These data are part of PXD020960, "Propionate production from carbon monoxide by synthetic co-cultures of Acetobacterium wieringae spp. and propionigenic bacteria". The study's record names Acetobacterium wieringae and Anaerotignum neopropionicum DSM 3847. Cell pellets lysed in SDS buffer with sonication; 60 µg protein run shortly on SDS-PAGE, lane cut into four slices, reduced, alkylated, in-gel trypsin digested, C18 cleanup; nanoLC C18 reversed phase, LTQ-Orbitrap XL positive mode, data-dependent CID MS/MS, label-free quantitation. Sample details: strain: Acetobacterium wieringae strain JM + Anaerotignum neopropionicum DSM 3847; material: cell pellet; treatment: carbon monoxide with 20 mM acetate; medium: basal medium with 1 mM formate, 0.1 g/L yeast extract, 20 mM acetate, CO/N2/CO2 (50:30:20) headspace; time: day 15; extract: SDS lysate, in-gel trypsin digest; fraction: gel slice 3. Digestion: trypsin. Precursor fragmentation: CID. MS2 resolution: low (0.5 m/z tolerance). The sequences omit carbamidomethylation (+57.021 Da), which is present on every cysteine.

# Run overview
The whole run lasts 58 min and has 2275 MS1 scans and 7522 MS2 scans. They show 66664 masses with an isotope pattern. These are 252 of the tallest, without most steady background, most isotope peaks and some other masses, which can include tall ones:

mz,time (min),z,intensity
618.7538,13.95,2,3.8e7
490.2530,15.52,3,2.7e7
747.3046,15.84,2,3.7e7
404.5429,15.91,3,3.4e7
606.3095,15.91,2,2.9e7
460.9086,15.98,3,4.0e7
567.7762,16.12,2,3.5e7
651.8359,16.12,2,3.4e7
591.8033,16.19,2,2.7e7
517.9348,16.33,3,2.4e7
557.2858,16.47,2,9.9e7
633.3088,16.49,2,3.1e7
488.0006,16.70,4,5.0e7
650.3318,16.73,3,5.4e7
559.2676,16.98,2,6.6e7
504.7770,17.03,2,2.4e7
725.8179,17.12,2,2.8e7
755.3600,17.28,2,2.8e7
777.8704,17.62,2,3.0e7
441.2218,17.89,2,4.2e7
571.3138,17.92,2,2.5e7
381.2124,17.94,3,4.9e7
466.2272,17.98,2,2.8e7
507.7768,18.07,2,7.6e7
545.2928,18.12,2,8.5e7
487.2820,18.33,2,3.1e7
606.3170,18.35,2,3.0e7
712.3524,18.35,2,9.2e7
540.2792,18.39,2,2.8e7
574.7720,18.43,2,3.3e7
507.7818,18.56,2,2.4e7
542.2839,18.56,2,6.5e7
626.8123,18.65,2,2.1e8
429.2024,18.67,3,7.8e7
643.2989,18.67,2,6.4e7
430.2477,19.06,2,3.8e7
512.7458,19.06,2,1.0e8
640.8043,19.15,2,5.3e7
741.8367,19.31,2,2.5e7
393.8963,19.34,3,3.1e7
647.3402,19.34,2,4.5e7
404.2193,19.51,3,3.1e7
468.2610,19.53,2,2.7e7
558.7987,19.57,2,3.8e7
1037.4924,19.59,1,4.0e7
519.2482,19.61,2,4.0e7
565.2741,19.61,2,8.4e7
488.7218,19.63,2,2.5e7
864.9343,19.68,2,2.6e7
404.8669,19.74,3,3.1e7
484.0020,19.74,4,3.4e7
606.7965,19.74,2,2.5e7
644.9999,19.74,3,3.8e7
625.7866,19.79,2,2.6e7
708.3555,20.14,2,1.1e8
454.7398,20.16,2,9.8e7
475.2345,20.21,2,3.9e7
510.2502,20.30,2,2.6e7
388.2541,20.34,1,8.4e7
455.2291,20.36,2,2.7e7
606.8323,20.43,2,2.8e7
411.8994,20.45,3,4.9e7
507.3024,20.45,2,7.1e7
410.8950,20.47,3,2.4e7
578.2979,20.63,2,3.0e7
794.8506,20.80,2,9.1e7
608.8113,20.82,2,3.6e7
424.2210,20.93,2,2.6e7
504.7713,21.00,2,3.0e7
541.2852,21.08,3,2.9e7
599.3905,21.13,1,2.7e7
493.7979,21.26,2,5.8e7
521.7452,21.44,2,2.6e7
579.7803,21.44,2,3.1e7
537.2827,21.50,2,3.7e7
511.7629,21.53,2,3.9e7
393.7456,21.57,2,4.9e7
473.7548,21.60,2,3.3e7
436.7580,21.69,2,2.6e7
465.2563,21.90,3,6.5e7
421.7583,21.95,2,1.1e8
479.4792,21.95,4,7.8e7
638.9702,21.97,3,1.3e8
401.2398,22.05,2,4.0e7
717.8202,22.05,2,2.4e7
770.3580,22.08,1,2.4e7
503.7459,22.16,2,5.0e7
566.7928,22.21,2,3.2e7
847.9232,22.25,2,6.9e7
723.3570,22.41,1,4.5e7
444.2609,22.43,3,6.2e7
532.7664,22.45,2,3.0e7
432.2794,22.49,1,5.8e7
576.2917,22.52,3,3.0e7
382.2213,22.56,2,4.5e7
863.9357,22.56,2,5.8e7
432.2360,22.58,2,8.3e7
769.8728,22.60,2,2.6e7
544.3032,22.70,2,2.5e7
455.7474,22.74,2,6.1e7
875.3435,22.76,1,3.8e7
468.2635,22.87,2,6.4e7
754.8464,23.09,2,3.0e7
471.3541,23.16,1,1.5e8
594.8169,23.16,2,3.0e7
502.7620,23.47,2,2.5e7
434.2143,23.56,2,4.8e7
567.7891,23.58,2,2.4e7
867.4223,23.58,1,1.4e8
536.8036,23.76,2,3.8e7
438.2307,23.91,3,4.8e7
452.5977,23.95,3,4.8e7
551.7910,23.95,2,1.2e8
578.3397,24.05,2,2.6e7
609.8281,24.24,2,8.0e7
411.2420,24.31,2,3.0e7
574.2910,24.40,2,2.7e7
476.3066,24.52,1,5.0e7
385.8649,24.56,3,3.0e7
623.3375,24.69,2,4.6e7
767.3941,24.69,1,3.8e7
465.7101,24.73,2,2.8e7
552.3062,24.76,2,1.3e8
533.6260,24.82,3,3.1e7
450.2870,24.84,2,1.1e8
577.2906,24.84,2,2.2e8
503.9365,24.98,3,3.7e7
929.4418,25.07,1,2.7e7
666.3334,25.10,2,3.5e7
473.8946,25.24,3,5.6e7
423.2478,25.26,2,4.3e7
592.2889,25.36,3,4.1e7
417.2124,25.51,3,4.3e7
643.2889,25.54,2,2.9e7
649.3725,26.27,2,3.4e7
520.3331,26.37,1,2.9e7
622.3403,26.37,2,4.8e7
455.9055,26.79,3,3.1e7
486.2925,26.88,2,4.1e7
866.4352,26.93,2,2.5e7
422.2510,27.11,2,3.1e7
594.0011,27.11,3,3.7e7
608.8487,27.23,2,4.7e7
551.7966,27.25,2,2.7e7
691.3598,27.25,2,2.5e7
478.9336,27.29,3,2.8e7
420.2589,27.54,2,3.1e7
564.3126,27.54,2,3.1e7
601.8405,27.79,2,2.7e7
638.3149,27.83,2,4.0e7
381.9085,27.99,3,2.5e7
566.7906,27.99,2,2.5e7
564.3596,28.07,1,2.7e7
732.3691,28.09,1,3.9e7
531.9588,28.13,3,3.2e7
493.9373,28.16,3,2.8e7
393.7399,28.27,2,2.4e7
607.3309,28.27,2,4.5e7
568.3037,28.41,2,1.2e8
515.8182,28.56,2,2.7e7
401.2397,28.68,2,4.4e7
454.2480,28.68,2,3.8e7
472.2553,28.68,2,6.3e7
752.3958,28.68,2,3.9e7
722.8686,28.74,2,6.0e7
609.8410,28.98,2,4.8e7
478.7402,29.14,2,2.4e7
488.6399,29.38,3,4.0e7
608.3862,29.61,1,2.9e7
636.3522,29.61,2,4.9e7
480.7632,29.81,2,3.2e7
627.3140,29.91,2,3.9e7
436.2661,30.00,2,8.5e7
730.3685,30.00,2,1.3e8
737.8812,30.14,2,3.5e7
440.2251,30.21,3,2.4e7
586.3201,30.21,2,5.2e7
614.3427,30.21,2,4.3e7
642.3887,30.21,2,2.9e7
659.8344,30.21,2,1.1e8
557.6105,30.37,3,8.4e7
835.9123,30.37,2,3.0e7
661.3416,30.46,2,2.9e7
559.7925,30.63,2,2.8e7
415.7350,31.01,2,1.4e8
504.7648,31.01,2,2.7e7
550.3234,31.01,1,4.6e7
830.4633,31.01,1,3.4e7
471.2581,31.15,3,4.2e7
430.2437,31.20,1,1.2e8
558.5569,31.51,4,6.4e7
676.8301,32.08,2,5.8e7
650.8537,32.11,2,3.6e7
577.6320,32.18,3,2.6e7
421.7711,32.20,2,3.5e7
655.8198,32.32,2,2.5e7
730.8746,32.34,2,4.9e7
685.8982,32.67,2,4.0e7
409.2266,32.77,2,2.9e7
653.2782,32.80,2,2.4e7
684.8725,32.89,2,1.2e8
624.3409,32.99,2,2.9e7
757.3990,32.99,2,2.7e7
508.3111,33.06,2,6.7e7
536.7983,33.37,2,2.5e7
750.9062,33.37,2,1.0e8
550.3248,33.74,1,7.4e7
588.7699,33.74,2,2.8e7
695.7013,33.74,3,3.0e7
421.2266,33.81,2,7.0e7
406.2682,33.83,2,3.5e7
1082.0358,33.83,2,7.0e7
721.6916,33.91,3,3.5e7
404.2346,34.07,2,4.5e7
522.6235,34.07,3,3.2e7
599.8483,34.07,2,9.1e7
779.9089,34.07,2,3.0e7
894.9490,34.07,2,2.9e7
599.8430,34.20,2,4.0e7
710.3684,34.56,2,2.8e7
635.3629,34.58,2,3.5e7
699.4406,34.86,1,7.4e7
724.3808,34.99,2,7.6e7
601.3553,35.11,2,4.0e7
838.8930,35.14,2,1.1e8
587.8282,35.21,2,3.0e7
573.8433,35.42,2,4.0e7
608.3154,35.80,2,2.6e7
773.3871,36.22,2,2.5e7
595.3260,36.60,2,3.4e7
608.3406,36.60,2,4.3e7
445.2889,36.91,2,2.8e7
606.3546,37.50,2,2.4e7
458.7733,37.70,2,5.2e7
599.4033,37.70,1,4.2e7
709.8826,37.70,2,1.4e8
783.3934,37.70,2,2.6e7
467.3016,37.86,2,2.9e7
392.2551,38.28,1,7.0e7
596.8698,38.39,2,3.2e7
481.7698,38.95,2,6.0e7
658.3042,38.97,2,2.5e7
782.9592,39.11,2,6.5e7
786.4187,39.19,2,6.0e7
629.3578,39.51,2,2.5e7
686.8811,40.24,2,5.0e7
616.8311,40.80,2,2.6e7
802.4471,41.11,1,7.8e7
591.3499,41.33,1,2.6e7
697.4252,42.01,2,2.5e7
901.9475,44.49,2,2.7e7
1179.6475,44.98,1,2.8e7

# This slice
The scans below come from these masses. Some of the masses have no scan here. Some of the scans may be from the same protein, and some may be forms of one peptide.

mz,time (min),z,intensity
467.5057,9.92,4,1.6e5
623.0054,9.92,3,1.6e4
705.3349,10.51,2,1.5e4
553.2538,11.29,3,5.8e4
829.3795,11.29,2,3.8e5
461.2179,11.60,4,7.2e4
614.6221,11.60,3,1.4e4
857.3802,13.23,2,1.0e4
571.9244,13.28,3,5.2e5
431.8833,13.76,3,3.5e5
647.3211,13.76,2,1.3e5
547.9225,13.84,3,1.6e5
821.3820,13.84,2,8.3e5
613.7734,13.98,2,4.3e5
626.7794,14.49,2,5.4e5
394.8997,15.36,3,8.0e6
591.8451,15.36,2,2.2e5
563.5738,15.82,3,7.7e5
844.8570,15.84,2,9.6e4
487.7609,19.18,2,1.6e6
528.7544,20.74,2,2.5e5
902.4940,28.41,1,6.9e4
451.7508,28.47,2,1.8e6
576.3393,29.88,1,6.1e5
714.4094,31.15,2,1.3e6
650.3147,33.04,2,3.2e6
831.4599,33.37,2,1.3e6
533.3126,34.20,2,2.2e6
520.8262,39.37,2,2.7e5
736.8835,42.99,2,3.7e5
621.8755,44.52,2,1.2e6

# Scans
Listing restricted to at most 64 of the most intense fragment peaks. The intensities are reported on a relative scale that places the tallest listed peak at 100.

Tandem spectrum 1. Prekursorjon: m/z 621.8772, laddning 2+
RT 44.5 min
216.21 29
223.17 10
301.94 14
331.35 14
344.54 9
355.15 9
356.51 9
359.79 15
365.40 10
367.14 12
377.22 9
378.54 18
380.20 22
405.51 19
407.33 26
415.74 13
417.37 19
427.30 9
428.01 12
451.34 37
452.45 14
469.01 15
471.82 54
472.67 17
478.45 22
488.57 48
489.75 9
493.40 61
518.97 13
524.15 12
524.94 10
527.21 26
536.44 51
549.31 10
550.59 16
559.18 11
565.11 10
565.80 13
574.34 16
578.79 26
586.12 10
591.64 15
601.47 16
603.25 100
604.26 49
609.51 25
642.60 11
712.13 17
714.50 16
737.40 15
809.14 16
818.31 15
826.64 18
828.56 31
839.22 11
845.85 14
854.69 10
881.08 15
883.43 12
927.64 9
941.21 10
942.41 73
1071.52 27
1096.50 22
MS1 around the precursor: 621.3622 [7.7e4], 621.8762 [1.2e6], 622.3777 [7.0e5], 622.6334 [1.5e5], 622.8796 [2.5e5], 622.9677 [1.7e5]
Ions assigned: 488.57 is y5; 828.56 is y8; 417.37 is y4; 826.64 is b8; 601.47 is y6; 714.50 is y7; 642.60 is b6; 489.75 is y5 M+1
ID: STLINILAGNVK (99%)

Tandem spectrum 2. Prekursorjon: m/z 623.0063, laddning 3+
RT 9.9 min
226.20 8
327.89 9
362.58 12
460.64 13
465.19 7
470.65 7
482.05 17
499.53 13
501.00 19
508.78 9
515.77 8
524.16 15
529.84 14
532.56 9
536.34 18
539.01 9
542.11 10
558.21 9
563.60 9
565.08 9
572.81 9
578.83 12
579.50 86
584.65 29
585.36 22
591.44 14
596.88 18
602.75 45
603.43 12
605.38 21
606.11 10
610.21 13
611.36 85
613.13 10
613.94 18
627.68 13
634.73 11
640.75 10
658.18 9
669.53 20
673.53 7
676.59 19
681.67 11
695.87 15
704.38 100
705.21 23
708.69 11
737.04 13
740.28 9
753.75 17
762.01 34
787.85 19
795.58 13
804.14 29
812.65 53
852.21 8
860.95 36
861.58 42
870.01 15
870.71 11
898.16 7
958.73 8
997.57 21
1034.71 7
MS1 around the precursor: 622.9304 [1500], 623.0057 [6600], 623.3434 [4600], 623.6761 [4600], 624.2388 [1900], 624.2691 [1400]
Ions assigned: 704.38 is y13 2+; 812.65 is y15 2+; 860.95 is b16 2+; 762.01 is y14 2+; 997.57 is y9; 669.53 is b12 2+; 613.94 is b6; 591.44 is b11 2+; 499.53 is y9 2+; 542.11 is y15 3+; 563.60 is y10 2+
ID: DQTDGPKKPLTRPASQK (99%)

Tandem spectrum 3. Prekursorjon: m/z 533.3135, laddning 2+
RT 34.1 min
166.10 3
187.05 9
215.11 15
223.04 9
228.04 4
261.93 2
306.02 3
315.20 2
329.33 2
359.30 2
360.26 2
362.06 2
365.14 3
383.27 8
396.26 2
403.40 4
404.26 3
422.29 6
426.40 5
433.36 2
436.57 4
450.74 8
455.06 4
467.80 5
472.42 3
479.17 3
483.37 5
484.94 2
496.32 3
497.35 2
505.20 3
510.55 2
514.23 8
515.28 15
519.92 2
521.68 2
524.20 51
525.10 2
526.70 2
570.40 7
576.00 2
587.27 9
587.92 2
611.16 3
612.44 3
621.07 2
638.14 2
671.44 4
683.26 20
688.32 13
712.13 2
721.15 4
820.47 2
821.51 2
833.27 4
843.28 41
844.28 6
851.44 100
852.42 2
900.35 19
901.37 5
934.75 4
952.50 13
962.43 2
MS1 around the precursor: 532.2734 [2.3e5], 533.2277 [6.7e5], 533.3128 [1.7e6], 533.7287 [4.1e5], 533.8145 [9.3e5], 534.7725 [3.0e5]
Ions assigned: 851.44 is y7; 524.20 is precursor-H2O 2+; 215.11 is b2; 952.50 is y8; 688.32 is y6; 187.05 is a2; 587.27 is y5; 570.40 is y5-NH3; 671.44 is y6-NH3; 479.17 is b4; 472.42 is y4; 360.26 is b3-H2O; 359.30 is y3; 852.42 is y7 M+1; 820.47 is b7
ID: ITYTDILVK (99%)

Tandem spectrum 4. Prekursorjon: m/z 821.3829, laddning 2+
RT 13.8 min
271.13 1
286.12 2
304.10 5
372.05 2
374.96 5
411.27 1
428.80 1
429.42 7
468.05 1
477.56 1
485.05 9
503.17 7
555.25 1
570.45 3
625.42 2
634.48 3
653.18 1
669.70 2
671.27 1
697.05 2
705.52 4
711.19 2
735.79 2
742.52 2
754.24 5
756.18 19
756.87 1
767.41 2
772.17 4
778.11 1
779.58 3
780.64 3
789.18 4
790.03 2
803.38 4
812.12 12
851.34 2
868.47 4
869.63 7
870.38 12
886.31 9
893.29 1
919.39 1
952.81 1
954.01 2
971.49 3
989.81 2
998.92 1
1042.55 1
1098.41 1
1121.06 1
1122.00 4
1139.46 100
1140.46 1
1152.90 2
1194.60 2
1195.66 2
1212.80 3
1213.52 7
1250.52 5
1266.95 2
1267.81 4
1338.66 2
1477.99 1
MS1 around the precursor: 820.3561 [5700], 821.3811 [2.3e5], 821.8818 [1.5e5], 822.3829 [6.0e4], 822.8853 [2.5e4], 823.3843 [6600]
Ions assigned: 1139.46 is y11; 756.18 is y7; 870.38 is y8; 812.12 is precursor-H2O 2+; 886.31 is b9; 485.05 is b5-H2O; 503.17 is b5; 1213.52 is b12; 429.42 is y4; 1250.52 is y12-NH3; 374.96 is b4; 304.10 is b3; 754.24 is b8-H2O; 772.17 is b8; 705.52 is y14 2+; 868.47 is b9-H2O; 634.48 is y12 2+; 570.45 is y11 2+; 971.49 is y9; 1338.66 is y13; 286.12 is b3-H2O; 1140.46 is y11 M+1
ID: TMAAQPATNPDDPNAK (99%)

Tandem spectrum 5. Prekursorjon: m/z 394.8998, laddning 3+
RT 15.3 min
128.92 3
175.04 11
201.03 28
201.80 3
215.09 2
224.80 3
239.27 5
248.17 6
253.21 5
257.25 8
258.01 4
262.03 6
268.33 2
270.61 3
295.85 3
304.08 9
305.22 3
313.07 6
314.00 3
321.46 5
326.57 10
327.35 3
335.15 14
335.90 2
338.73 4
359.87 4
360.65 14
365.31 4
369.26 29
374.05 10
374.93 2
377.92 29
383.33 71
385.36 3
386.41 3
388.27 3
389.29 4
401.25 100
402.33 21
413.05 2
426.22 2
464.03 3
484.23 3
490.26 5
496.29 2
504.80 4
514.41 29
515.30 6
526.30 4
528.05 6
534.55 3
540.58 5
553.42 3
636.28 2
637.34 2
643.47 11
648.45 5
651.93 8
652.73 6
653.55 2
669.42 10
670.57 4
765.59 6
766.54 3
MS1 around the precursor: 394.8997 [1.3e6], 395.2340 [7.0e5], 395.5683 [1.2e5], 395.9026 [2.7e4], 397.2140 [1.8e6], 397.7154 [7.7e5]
Ions assigned: 401.25 is y3; 514.41 is y4; 201.03 is y3 2+; 402.33 is y3 M+1; 335.15 is b6 2+; 643.47 is y5; 175.04 is y1; 669.42 is b6; 304.08 is y2; 257.25 is b2; 515.30 is y4 M+1; 670.57 is b6 M+1
ID: KKPSVEIPER (99%)

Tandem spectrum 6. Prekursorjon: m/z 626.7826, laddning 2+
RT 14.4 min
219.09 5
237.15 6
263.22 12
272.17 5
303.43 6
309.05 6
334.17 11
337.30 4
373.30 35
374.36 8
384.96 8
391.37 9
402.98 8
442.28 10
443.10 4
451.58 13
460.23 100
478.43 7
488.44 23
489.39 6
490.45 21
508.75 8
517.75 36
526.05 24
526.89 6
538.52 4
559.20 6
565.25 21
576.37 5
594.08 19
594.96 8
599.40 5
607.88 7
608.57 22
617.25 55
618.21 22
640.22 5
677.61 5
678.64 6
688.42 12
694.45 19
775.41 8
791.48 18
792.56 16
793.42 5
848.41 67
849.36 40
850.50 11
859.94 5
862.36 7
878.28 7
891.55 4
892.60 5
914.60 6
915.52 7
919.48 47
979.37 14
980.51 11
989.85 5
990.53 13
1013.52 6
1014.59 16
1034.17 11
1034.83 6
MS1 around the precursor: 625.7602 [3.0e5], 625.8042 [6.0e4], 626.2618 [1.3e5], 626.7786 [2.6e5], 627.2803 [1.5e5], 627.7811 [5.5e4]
Ions assigned: 460.23 is y8 2+; 919.48 is y8; 517.75 is y9 2+; 373.30 is y3-H2O; 565.25 is y5; 694.45 is y6; 990.53 is b9; 688.42 is b6; 263.22 is y2; 334.17 is b3; 391.37 is y3; 374.36 is y3-H2O M+1; 775.41 is b7; 478.43 is y4; 862.36 is b8; 559.20 is b5; 219.09 is b2
ID: FADPQESSKPM(ox) (99%)

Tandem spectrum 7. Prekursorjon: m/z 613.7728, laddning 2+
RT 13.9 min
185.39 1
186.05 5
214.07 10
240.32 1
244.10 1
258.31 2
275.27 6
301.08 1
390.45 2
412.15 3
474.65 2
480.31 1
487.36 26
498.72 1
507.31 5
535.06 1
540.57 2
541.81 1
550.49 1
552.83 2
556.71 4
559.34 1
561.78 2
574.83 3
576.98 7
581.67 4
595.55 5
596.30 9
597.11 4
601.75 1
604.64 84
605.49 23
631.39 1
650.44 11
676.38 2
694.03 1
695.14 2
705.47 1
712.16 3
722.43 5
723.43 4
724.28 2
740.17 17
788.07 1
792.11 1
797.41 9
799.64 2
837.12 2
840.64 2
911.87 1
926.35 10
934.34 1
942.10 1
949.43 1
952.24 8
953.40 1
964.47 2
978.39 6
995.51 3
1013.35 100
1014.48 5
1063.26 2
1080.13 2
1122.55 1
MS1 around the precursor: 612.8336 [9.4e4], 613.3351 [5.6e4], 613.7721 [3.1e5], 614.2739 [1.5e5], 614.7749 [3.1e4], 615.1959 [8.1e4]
Ions assigned: 1013.35 is y8; 604.64 is precursor-H2O 2+; 487.36 is y4; 740.17 is b6; 650.44 is y5; 926.35 is y7; 214.07 is b2; 797.41 is y6; 952.24 is b8; 275.27 is y2; 1014.48 is y8 M+1; 722.43 is b6-H2O; 186.05 is a2; 507.31 is y8 2+; 556.71 is y9 2+; 995.51 is y8-H2O; 712.16 is a6; 412.15 is b4-H2O; 953.40 is b8 M+1
ID: NVSEM(ox)YPDQK (99%)

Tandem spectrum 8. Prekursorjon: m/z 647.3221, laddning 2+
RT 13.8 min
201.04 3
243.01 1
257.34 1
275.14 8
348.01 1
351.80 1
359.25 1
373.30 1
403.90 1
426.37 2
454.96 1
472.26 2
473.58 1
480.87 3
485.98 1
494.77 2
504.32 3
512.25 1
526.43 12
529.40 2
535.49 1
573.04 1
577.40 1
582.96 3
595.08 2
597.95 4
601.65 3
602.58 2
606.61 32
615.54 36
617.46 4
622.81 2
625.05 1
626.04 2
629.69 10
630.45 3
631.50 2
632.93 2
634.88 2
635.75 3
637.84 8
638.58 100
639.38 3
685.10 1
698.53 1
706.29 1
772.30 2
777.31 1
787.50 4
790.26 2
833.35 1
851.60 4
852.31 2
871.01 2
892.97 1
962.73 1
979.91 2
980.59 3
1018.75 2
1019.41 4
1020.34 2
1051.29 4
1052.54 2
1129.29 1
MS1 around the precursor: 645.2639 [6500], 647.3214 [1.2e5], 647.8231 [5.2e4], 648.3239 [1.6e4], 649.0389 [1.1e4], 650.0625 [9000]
Ions assigned: 638.58 is precursor-H2O 2+; 526.43 is y9 2+; 275.14 is y2; 851.60 is y7; 1019.41 is b9; 617.46 is y5; 504.32 is y4; 582.96 is y10 2+; 980.59 is y8; 1020.34 is b9 M+1
ID: ELAESM(ox)INDKK (99%)

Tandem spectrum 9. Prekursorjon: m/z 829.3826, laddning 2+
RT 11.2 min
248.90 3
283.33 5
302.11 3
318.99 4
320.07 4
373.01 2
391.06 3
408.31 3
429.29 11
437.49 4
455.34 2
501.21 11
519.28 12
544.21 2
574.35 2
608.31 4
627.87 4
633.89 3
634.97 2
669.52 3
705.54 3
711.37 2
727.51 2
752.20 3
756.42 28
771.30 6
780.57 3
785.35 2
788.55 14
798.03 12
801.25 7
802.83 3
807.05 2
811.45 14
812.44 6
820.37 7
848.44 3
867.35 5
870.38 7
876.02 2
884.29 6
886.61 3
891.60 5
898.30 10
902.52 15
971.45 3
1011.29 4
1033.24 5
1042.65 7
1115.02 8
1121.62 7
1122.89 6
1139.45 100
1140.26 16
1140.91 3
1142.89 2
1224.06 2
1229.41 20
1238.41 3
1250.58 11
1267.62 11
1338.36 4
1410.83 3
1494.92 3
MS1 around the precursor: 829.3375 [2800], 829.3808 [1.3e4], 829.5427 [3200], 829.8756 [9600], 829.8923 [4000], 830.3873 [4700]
Compared with scan 4, the neutral mass is about 16.00 Da heavier. Shared peaks include that scan's y4, y7, y8, y11 and y14 2+. Moved by the same mass: scan 4's b4 to 391.06, b5 to 519.28, b8 to 788.55, b9 to 902.52, b12 to 1229.41.
Ions assigned: 1139.45 is y11; 756.42 is y7; 1229.41 is b12; 1140.26 is y11 M+1; 902.52 is b9; 788.55 is b8; 519.28 is b5; 1267.62 is y12; 1250.58 is y12-NH3; 429.29 is y4; 501.21 is b5-H2O; 870.38 is y8; 1042.65 is y10; 1121.62 is y11-H2O; 884.29 is b9-H2O; 771.30 is b8-NH3; 391.06 is b4; 302.11 is b3-H2O; 705.54 is y14 2+; 544.21 is y5
ID: TM(ox)AAQPATNPDDPNAK (99%)

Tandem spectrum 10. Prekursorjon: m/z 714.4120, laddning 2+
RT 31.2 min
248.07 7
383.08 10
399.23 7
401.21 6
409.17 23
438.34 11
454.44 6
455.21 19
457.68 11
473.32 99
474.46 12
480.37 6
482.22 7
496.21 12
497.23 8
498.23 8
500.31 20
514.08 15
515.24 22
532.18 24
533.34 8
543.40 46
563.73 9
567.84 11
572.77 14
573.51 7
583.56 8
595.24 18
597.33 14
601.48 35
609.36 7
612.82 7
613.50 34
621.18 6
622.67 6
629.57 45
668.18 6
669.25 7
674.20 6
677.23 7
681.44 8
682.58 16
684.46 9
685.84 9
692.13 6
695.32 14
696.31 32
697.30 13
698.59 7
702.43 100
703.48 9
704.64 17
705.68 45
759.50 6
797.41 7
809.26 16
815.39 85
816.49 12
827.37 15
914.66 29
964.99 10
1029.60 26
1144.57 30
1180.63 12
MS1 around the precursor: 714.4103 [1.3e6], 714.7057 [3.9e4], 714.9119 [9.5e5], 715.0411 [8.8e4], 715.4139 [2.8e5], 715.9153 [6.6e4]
Ions assigned: 702.43 is y6; 473.32 is y4; 815.39 is y7; 629.57 is y11 2+; 705.68 is precursor-H2O 2+; 601.48 is y5; 613.50 is b6; 1144.57 is y10; 914.66 is y8; 1029.60 is y9; 515.24 is y9 2+; 455.21 is y4-H2O; 595.24 is b6-H2O; 827.37 is b8; 514.08 is b5; 572.77 is y10 2+; 496.21 is b5-H2O; 474.46 is y4 M+1; 1180.63 is b11; 816.49 is y7 M+1; 685.84 is y12 2+; 703.48 is y6 M+1; 684.46 is y6-H2O; 248.07 is y2; 399.23 is b4; 797.41 is y7-H2O
ID: GLIDDVITKPQTK (99%)

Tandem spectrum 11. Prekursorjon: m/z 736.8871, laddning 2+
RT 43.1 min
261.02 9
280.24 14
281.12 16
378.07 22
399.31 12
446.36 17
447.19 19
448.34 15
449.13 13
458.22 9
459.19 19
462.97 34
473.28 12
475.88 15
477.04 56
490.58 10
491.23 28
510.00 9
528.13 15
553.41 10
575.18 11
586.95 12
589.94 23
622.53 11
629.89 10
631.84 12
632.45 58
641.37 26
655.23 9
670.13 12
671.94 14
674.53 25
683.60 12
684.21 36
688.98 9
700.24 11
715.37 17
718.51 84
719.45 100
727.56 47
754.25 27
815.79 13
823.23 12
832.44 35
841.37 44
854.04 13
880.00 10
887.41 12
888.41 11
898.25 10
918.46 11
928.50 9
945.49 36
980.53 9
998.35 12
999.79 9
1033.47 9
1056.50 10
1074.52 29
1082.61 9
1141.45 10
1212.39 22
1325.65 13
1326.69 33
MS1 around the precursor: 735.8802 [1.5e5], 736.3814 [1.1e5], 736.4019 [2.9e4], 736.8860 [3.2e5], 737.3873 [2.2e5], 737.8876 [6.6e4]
Ions assigned: 719.45 is y7; 632.45 is y6; 727.56 is precursor-H2O 2+; 841.37 is b8; 945.49 is y9; 832.44 is y8; 1326.69 is b13; 1074.52 is y10; 754.25 is b7; 641.37 is b6; 528.13 is b5; 473.28 is y9 2+; 399.31 is b4; 575.18 is y5; 1056.50 is y10-H2O; 1141.45 is b11; 928.50 is y9-NH3; 261.02 is y2
ID: DGLIEILSGDQANK (99%)

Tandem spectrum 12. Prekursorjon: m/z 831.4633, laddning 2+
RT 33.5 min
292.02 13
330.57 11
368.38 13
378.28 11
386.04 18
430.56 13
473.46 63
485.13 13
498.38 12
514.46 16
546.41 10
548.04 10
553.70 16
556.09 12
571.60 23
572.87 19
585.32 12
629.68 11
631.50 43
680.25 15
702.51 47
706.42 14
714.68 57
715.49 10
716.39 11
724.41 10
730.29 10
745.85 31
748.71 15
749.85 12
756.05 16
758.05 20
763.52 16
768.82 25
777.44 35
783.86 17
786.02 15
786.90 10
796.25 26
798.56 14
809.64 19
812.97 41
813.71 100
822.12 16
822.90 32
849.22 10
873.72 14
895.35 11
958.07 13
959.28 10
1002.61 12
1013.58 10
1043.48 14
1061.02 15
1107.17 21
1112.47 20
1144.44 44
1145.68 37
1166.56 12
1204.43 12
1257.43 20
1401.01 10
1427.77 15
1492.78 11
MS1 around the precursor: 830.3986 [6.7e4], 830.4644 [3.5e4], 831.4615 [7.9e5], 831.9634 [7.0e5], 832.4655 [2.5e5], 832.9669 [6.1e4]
Relative to scan 10, this peptide measures about 234.10 Da heavier. The peaks in common include that scan's y4, y6, y10 and y10 2+.
Ions assigned: 473.46 is y4; 714.68 is y13 2+; 702.51 is y6; 1144.44 is y10; 822.90 is precursor-H2O 2+; 796.25 is y14 2+; 1257.43 is y11; 572.87 is y10 2+; 1427.77 is y13; 1043.48 is b10-H2O; 292.02 is b3; 730.29 is b7-H2O
ID: AYGLIDDVITKPQTK (75%)

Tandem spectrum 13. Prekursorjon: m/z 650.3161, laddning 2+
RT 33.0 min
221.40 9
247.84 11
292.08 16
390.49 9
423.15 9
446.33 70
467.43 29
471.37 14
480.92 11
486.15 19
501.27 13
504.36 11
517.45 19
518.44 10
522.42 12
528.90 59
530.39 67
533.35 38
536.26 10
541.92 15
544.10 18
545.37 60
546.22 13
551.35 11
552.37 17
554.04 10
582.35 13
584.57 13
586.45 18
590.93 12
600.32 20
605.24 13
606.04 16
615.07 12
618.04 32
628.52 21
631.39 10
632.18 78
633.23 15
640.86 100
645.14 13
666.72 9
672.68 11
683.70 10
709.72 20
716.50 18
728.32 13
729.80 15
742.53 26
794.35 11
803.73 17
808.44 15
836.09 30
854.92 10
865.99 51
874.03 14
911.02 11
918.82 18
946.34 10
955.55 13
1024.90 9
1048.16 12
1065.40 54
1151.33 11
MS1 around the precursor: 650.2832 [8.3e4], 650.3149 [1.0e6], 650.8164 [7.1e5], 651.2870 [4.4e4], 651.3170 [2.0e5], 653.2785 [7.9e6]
Ions assigned: 640.86 is precursor-H2O 2+; 446.33 is y4; 1065.40 is y10; 533.35 is y10 2+; 517.45 is y5; 716.50 is y7; 803.73 is y8
ID: SFFDSAQAGLEK (99%)

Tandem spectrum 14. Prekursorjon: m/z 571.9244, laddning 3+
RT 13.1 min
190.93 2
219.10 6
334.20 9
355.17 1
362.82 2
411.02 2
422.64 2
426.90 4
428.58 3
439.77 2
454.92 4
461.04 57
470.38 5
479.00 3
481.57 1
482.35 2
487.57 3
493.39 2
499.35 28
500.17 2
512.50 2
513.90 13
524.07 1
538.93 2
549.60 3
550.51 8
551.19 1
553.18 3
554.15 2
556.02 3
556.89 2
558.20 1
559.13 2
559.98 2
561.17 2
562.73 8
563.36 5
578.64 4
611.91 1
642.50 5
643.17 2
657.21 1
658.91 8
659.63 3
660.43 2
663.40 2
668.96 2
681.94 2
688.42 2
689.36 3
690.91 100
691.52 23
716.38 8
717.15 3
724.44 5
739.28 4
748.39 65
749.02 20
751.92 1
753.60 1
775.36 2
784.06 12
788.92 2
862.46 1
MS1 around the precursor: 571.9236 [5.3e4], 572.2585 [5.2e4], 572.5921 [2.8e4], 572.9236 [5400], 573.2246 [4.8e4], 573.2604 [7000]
Relative to scan 6, this peptide measures about 461.20 Da heavier. Recurring here: that scan's b2, b3 and b6. Moved by the same mass, divided by the ion's charge: scan 6's y2 to 724.44 (y6 here), y8 2+ to 690.91 (y12 2+ here), y9 2+ to 748.39 (y13 2+ here).
Ions assigned: 690.91 is y12 2+; 748.39 is y13 2+; 461.04 is y12 3+; 499.35 is y13 3+; 513.90 is y9 2+; 784.06 is y14 2+; 334.20 is b3; 219.10 is b2; 470.38 is y8 2+; 724.44 is y6; 642.50 is y11 2+; 426.90 is y7 2+; 688.42 is b6; 362.82 is y6 2+
ID: FADPQESSKPM(ox)SAM(ox)R (99%)

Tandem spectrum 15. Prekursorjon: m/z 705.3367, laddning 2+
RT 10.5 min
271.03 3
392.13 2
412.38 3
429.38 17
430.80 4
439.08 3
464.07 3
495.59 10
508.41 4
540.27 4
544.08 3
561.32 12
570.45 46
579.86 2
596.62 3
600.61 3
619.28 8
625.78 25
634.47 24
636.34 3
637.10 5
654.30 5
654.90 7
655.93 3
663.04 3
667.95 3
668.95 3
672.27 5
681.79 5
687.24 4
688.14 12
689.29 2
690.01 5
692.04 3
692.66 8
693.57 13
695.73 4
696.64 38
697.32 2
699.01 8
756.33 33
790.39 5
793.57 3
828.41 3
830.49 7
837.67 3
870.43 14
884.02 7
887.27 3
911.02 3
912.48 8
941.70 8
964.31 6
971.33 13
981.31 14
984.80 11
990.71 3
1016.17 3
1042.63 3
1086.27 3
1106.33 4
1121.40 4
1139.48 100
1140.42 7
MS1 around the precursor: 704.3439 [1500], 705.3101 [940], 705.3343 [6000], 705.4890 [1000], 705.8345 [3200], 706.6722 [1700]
Against scan 4, the neutral mass is about 232.09 Da lighter. The peaks in common include scan 4's y4, y7, y8, y9, y11, y11 2+ and y12 2+. Shifted by that mass: that scan's b5 to 271.03 (b3 here), b8 to 540.27 (b6 here), b9 to 654.30 (b7 here), b12 to 981.31 (b10 here).
Ions assigned: 1139.48 is y11; 570.45 is y11 2+; 696.64 is precursor-H2O 2+; 756.33 is y7; 634.47 is y12 2+; 429.38 is y4; 981.31 is b10; 870.43 is y8; 971.33 is y9; 561.32 is y11-H2O 2+; 1140.42 is y11 M+1; 964.31 is b10-NH3; 654.30 is b7; 1121.40 is y11-H2O; 540.27 is b6; 636.34 is b7-H2O; 271.03 is b3; 439.08 is b5
ID: AAQPATNPDDPNAK (99%)

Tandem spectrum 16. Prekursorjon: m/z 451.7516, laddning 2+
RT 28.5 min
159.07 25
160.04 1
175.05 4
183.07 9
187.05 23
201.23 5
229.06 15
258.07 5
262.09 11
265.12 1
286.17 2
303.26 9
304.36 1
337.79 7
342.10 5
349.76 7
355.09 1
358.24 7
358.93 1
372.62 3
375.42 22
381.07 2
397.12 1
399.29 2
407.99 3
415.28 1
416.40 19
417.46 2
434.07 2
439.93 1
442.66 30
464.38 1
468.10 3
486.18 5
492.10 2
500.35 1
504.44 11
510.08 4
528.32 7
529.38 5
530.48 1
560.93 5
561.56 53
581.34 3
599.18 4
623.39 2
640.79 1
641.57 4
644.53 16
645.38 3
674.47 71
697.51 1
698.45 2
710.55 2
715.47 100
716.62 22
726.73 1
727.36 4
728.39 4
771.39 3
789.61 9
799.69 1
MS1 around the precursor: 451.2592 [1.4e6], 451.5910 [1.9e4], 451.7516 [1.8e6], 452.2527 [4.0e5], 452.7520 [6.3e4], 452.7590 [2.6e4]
Ions assigned: 674.47 is y6; 561.56 is y5; 442.66 is precursor-H2O 2+; 375.42 is y3; 229.06 is b2; 504.44 is y4; 262.09 is y2; 789.61 is y7; 528.32 is b5; 337.79 is y6 2+; 358.24 is y3-NH3; 201.23 is a2; 342.10 is b3; 175.05 is y1; 728.39 is b7; 641.57 is b6; 771.39 is y7-H2O; 623.39 is b6-H2O
ID: LDLGEISR (99%)

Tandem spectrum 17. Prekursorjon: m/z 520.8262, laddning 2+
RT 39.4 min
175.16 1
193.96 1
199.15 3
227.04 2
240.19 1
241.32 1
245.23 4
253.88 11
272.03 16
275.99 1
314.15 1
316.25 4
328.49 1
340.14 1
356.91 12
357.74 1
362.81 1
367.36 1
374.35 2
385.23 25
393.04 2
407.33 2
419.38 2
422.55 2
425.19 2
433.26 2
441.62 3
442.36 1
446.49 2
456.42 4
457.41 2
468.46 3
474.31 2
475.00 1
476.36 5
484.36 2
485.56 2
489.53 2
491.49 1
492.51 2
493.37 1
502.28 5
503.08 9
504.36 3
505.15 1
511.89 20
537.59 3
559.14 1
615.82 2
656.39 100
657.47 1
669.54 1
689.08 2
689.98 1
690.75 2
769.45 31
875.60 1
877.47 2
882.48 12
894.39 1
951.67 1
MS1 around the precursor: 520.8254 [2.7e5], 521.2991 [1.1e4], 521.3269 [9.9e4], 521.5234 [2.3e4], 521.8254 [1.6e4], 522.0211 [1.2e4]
Ions assigned: 656.39 is y6; 769.45 is y7; 385.23 is b4; 511.89 is precursor-H2O 2+; 272.03 is b3; 882.48 is y8; 476.36 is y9-H2O 2+; 316.25 is y3-NH3; 441.62 is y8 2+; 657.47 is y6 M+1
ID: ASIIPILGEK (90%)

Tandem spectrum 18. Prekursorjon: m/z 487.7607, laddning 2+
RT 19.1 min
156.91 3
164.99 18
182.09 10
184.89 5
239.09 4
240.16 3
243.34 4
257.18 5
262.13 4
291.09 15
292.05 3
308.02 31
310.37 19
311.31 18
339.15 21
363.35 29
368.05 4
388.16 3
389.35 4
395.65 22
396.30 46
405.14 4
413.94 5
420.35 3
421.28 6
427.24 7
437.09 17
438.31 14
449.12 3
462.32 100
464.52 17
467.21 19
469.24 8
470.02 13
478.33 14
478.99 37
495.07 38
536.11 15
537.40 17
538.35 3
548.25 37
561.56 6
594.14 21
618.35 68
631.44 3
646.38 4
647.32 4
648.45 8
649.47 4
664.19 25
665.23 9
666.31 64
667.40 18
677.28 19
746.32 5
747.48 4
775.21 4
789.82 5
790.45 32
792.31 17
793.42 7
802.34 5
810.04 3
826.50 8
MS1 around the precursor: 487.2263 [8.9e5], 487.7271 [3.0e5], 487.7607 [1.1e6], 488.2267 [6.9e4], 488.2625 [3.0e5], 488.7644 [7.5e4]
Ions assigned: 462.32 is y4; 618.35 is y6; 396.30 is b5-H2O; 478.99 is precursor-H2O 2+; 363.35 is y3; 339.15 is b4-H2O; 262.13 is y2
ID: EGGIGVVTDK (99%)

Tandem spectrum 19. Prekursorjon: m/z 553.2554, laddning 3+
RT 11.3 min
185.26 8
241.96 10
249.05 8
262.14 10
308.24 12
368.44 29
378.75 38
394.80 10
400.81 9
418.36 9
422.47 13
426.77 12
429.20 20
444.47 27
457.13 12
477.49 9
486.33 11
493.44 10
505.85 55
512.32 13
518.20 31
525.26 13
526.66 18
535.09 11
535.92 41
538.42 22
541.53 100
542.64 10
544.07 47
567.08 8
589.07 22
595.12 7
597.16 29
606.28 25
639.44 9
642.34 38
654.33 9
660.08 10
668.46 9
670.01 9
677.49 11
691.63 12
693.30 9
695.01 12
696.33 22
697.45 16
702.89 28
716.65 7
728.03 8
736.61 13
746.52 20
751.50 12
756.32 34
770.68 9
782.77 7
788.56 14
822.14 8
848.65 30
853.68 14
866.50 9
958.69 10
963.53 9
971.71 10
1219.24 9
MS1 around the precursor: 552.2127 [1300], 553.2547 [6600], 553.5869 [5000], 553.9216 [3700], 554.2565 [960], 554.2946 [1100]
The same neutral mass as scan 9, in a different charge state and at about the same time. Shared peaks include scan 9's y4, y5 and y7.
Ions assigned: 544.07 is y5; 642.34 is y6-NH3; 378.75 is y7 2+; 756.32 is y7; 606.28 is b12-H2O 2+; 429.20 is y4; 486.33 is y9 2+; 394.80 is b8 2+; 670.01 is y13 2+; 249.05 is b2
ID: TM(ox)AAQPATNPDDPNAK (70%)

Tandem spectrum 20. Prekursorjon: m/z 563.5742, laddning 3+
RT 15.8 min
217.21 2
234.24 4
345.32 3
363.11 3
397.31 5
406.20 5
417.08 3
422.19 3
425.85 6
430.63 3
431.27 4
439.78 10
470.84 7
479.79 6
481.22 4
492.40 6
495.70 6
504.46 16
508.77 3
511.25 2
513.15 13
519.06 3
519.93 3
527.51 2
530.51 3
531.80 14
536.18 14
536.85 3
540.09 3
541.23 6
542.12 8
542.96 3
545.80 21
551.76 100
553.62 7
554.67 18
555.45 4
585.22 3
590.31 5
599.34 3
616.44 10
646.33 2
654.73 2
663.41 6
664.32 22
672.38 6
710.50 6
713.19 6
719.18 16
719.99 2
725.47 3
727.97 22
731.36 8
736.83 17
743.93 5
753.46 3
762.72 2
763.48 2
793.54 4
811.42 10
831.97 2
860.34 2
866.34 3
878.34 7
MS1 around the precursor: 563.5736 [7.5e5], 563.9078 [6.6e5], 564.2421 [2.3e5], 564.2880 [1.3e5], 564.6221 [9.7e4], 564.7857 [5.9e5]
Ions assigned: 664.32 is y6; 736.83 is y12 2+; 504.46 is b8-H2O 2+; 513.15 is b8 2+; 439.78 is b7 2+; 811.42 is y7; 731.36 is b6; 878.34 is b7; 492.40 is y4; 672.38 is y11 2+; 234.24 is y2; 363.11 is y3
ID: DTERDNFM(ox)TAEESK (99%)

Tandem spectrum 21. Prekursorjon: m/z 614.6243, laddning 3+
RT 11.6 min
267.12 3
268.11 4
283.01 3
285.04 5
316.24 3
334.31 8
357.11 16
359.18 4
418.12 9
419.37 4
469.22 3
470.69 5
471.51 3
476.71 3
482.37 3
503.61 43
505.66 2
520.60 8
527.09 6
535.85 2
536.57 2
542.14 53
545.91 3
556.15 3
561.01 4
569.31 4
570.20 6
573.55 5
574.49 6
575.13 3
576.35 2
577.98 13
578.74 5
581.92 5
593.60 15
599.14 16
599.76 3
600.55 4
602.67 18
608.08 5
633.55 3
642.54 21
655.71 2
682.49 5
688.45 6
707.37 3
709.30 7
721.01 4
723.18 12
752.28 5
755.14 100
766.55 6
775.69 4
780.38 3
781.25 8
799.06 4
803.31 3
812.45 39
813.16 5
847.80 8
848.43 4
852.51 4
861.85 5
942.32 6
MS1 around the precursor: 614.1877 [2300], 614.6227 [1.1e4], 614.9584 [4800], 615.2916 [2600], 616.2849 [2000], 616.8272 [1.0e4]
Relative to scan 14, the neutral mass is about 128.10 Da heavier. The peaks in common include that scan's b3 and b6. Shifted by that mass, divided by the ion's charge: scan 14's y6 to 852.51 (y7 here), y9 2+ to 577.98 (y10 2+ here), y12 2+ to 755.14 (y13 2+ here), y13 2+ to 812.45 (y14 2+ here), y13 3+ to 542.14 (y14 3+ here).
Ions assigned: 755.14 is y13 2+; 542.14 is y14 3+; 503.61 is y13 3+ or y4-H2O; 812.45 is y14 2+; 642.54 is y11 2+; 577.98 is y10 2+; 334.31 is b3; 688.45 is b6; 852.51 is y7
ID: FADPQESSKPM(ox)SAM(ox)RK (95%)

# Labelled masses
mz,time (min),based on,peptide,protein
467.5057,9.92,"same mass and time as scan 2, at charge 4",DQTDGPKKPLTRPASQK,misCA
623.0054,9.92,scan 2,DQTDGPKKPLTRPASQK,misCA
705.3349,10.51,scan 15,AAQPATNPDDPNAK,misCA
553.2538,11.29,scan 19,TM(ox)AAQPATNPDDPNAK (uncertain),"misCA, if the peptide is right"
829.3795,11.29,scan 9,TM(ox)AAQPATNPDDPNAK,misCA
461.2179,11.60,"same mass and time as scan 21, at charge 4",FADPQESSKPM(ox)SAM(ox)RK,Dihydrolipoamide acetyltransferase component of pyruvate dehydrogenase complex (A0ABY6HGC1)
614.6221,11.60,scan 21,FADPQESSKPM(ox)SAM(ox)RK,Dihydrolipoamide acetyltransferase component of pyruvate dehydrogenase complex (A0ABY6HGC1)
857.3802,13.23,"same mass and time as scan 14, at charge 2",FADPQESSKPM(ox)SAM(ox)R,Dihydrolipoamide acetyltransferase component of pyruvate dehydrogenase complex (A0ABY6HGC1)
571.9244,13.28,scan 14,FADPQESSKPM(ox)SAM(ox)R,Dihydrolipoamide acetyltransferase component of pyruvate dehydrogenase complex (A0ABY6HGC1)
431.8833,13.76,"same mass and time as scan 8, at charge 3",ELAESM(ox)INDKK,Membrane lipoprotein TpN38(B) (A0A136WFR7)
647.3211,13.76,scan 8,ELAESM(ox)INDKK,Membrane lipoprotein TpN38(B) (A0A136WFR7)
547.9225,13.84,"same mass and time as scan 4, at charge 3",TMAAQPATNPDDPNAK,misCA
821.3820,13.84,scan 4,TMAAQPATNPDDPNAK,misCA
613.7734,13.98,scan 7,NVSEM(ox)YPDQK,Membrane lipoprotein TpN38(B) (A0A136WFR7)
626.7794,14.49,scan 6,FADPQESSKPM(ox),Dihydrolipoamide acetyltransferase component of pyruvate dehydrogenase complex (A0ABY6HGC1)
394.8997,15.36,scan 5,KKPSVEIPER,misCA
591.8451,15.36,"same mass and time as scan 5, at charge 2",KKPSVEIPER,misCA
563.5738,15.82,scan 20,DTERDNFM(ox)TAEESK,clpP
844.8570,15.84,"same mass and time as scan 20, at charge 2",DTERDNFM(ox)TAEESK,clpP
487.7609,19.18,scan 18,EGGIGVVTDK,Membrane lipoprotein TpN38(B) (A0A136WFR7)
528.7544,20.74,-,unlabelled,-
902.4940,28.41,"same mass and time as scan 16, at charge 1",LDLGEISR,Dihydrolipoamide acetyltransferase component of pyruvate dehydrogenase complex (A0ABY6HGC1)
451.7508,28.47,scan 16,LDLGEISR,Dihydrolipoamide acetyltransferase component of pyruvate dehydrogenase complex (A0ABY6HGC1)
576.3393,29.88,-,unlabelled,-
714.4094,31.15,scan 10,GLIDDVITKPQTK,clpP
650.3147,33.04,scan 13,SFFDSAQAGLEK,Membrane lipoprotein TpN38(B) (A0A136WFR7)
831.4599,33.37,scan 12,AYGLIDDVITKPQTK (uncertain),"clpP, if the peptide is right"
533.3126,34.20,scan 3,ITYTDILVK,Dihydrolipoamide acetyltransferase component of pyruvate dehydrogenase complex (A0ABY6HGC1)
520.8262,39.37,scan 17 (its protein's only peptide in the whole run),ASIIPILGEK,YheO-like PAS domain protein (A0A136WF72) (rests on one peptide)
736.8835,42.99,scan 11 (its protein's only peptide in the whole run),DGLIEILSGDQANK,Asp23/Gls24 family envelope stress response protein (A0A1F2PHB5) (rests on one peptide)
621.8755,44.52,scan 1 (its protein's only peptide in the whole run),STLINILAGNVK,Doxorubicin resistance ATP-binding protein DrrA (A0A1F2PFC9) (rests on one peptide)

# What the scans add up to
- Scans 2, 4, 5, 9 and 15: 4 peptides of Membrane protein insertase MisCA (misCA, A0A1F2PKI6, Acetobacterium wieringae). These scans cover residues 158-173, 261-277 and 292-301 of its 319 residues. Scan 19 may belong here too.
- Scans 3, 6, 14, 16 and 21: 5 peptides of Dihydrolipoamide acetyltransferase component of pyruvate dehydrogenase complex (LNN31_03925, A0ABY6HGC1, Acetobacterium wieringae). These scans cover residues 212-227, 267-275 and 325-332 of its 438 residues.
- Scans 7, 8, 13 and 18: 4 peptides of Membrane lipoprotein TpN38(B) (CLNEO_12610, A0A136WFR7, Anaerotignum neopropionicum). These scans cover residues 57-68, 121-130, 227-237 and 319-328 of its 376 residues.
- Scans 10 and 20: 2 peptides of ATP-dependent Clp protease proteolytic subunit (clpP, A0A136WDT4, Anaerotignum neopropionicum). These scans cover residues 168-181 and 184-196 of its 199 residues. Scan 12 may belong here too.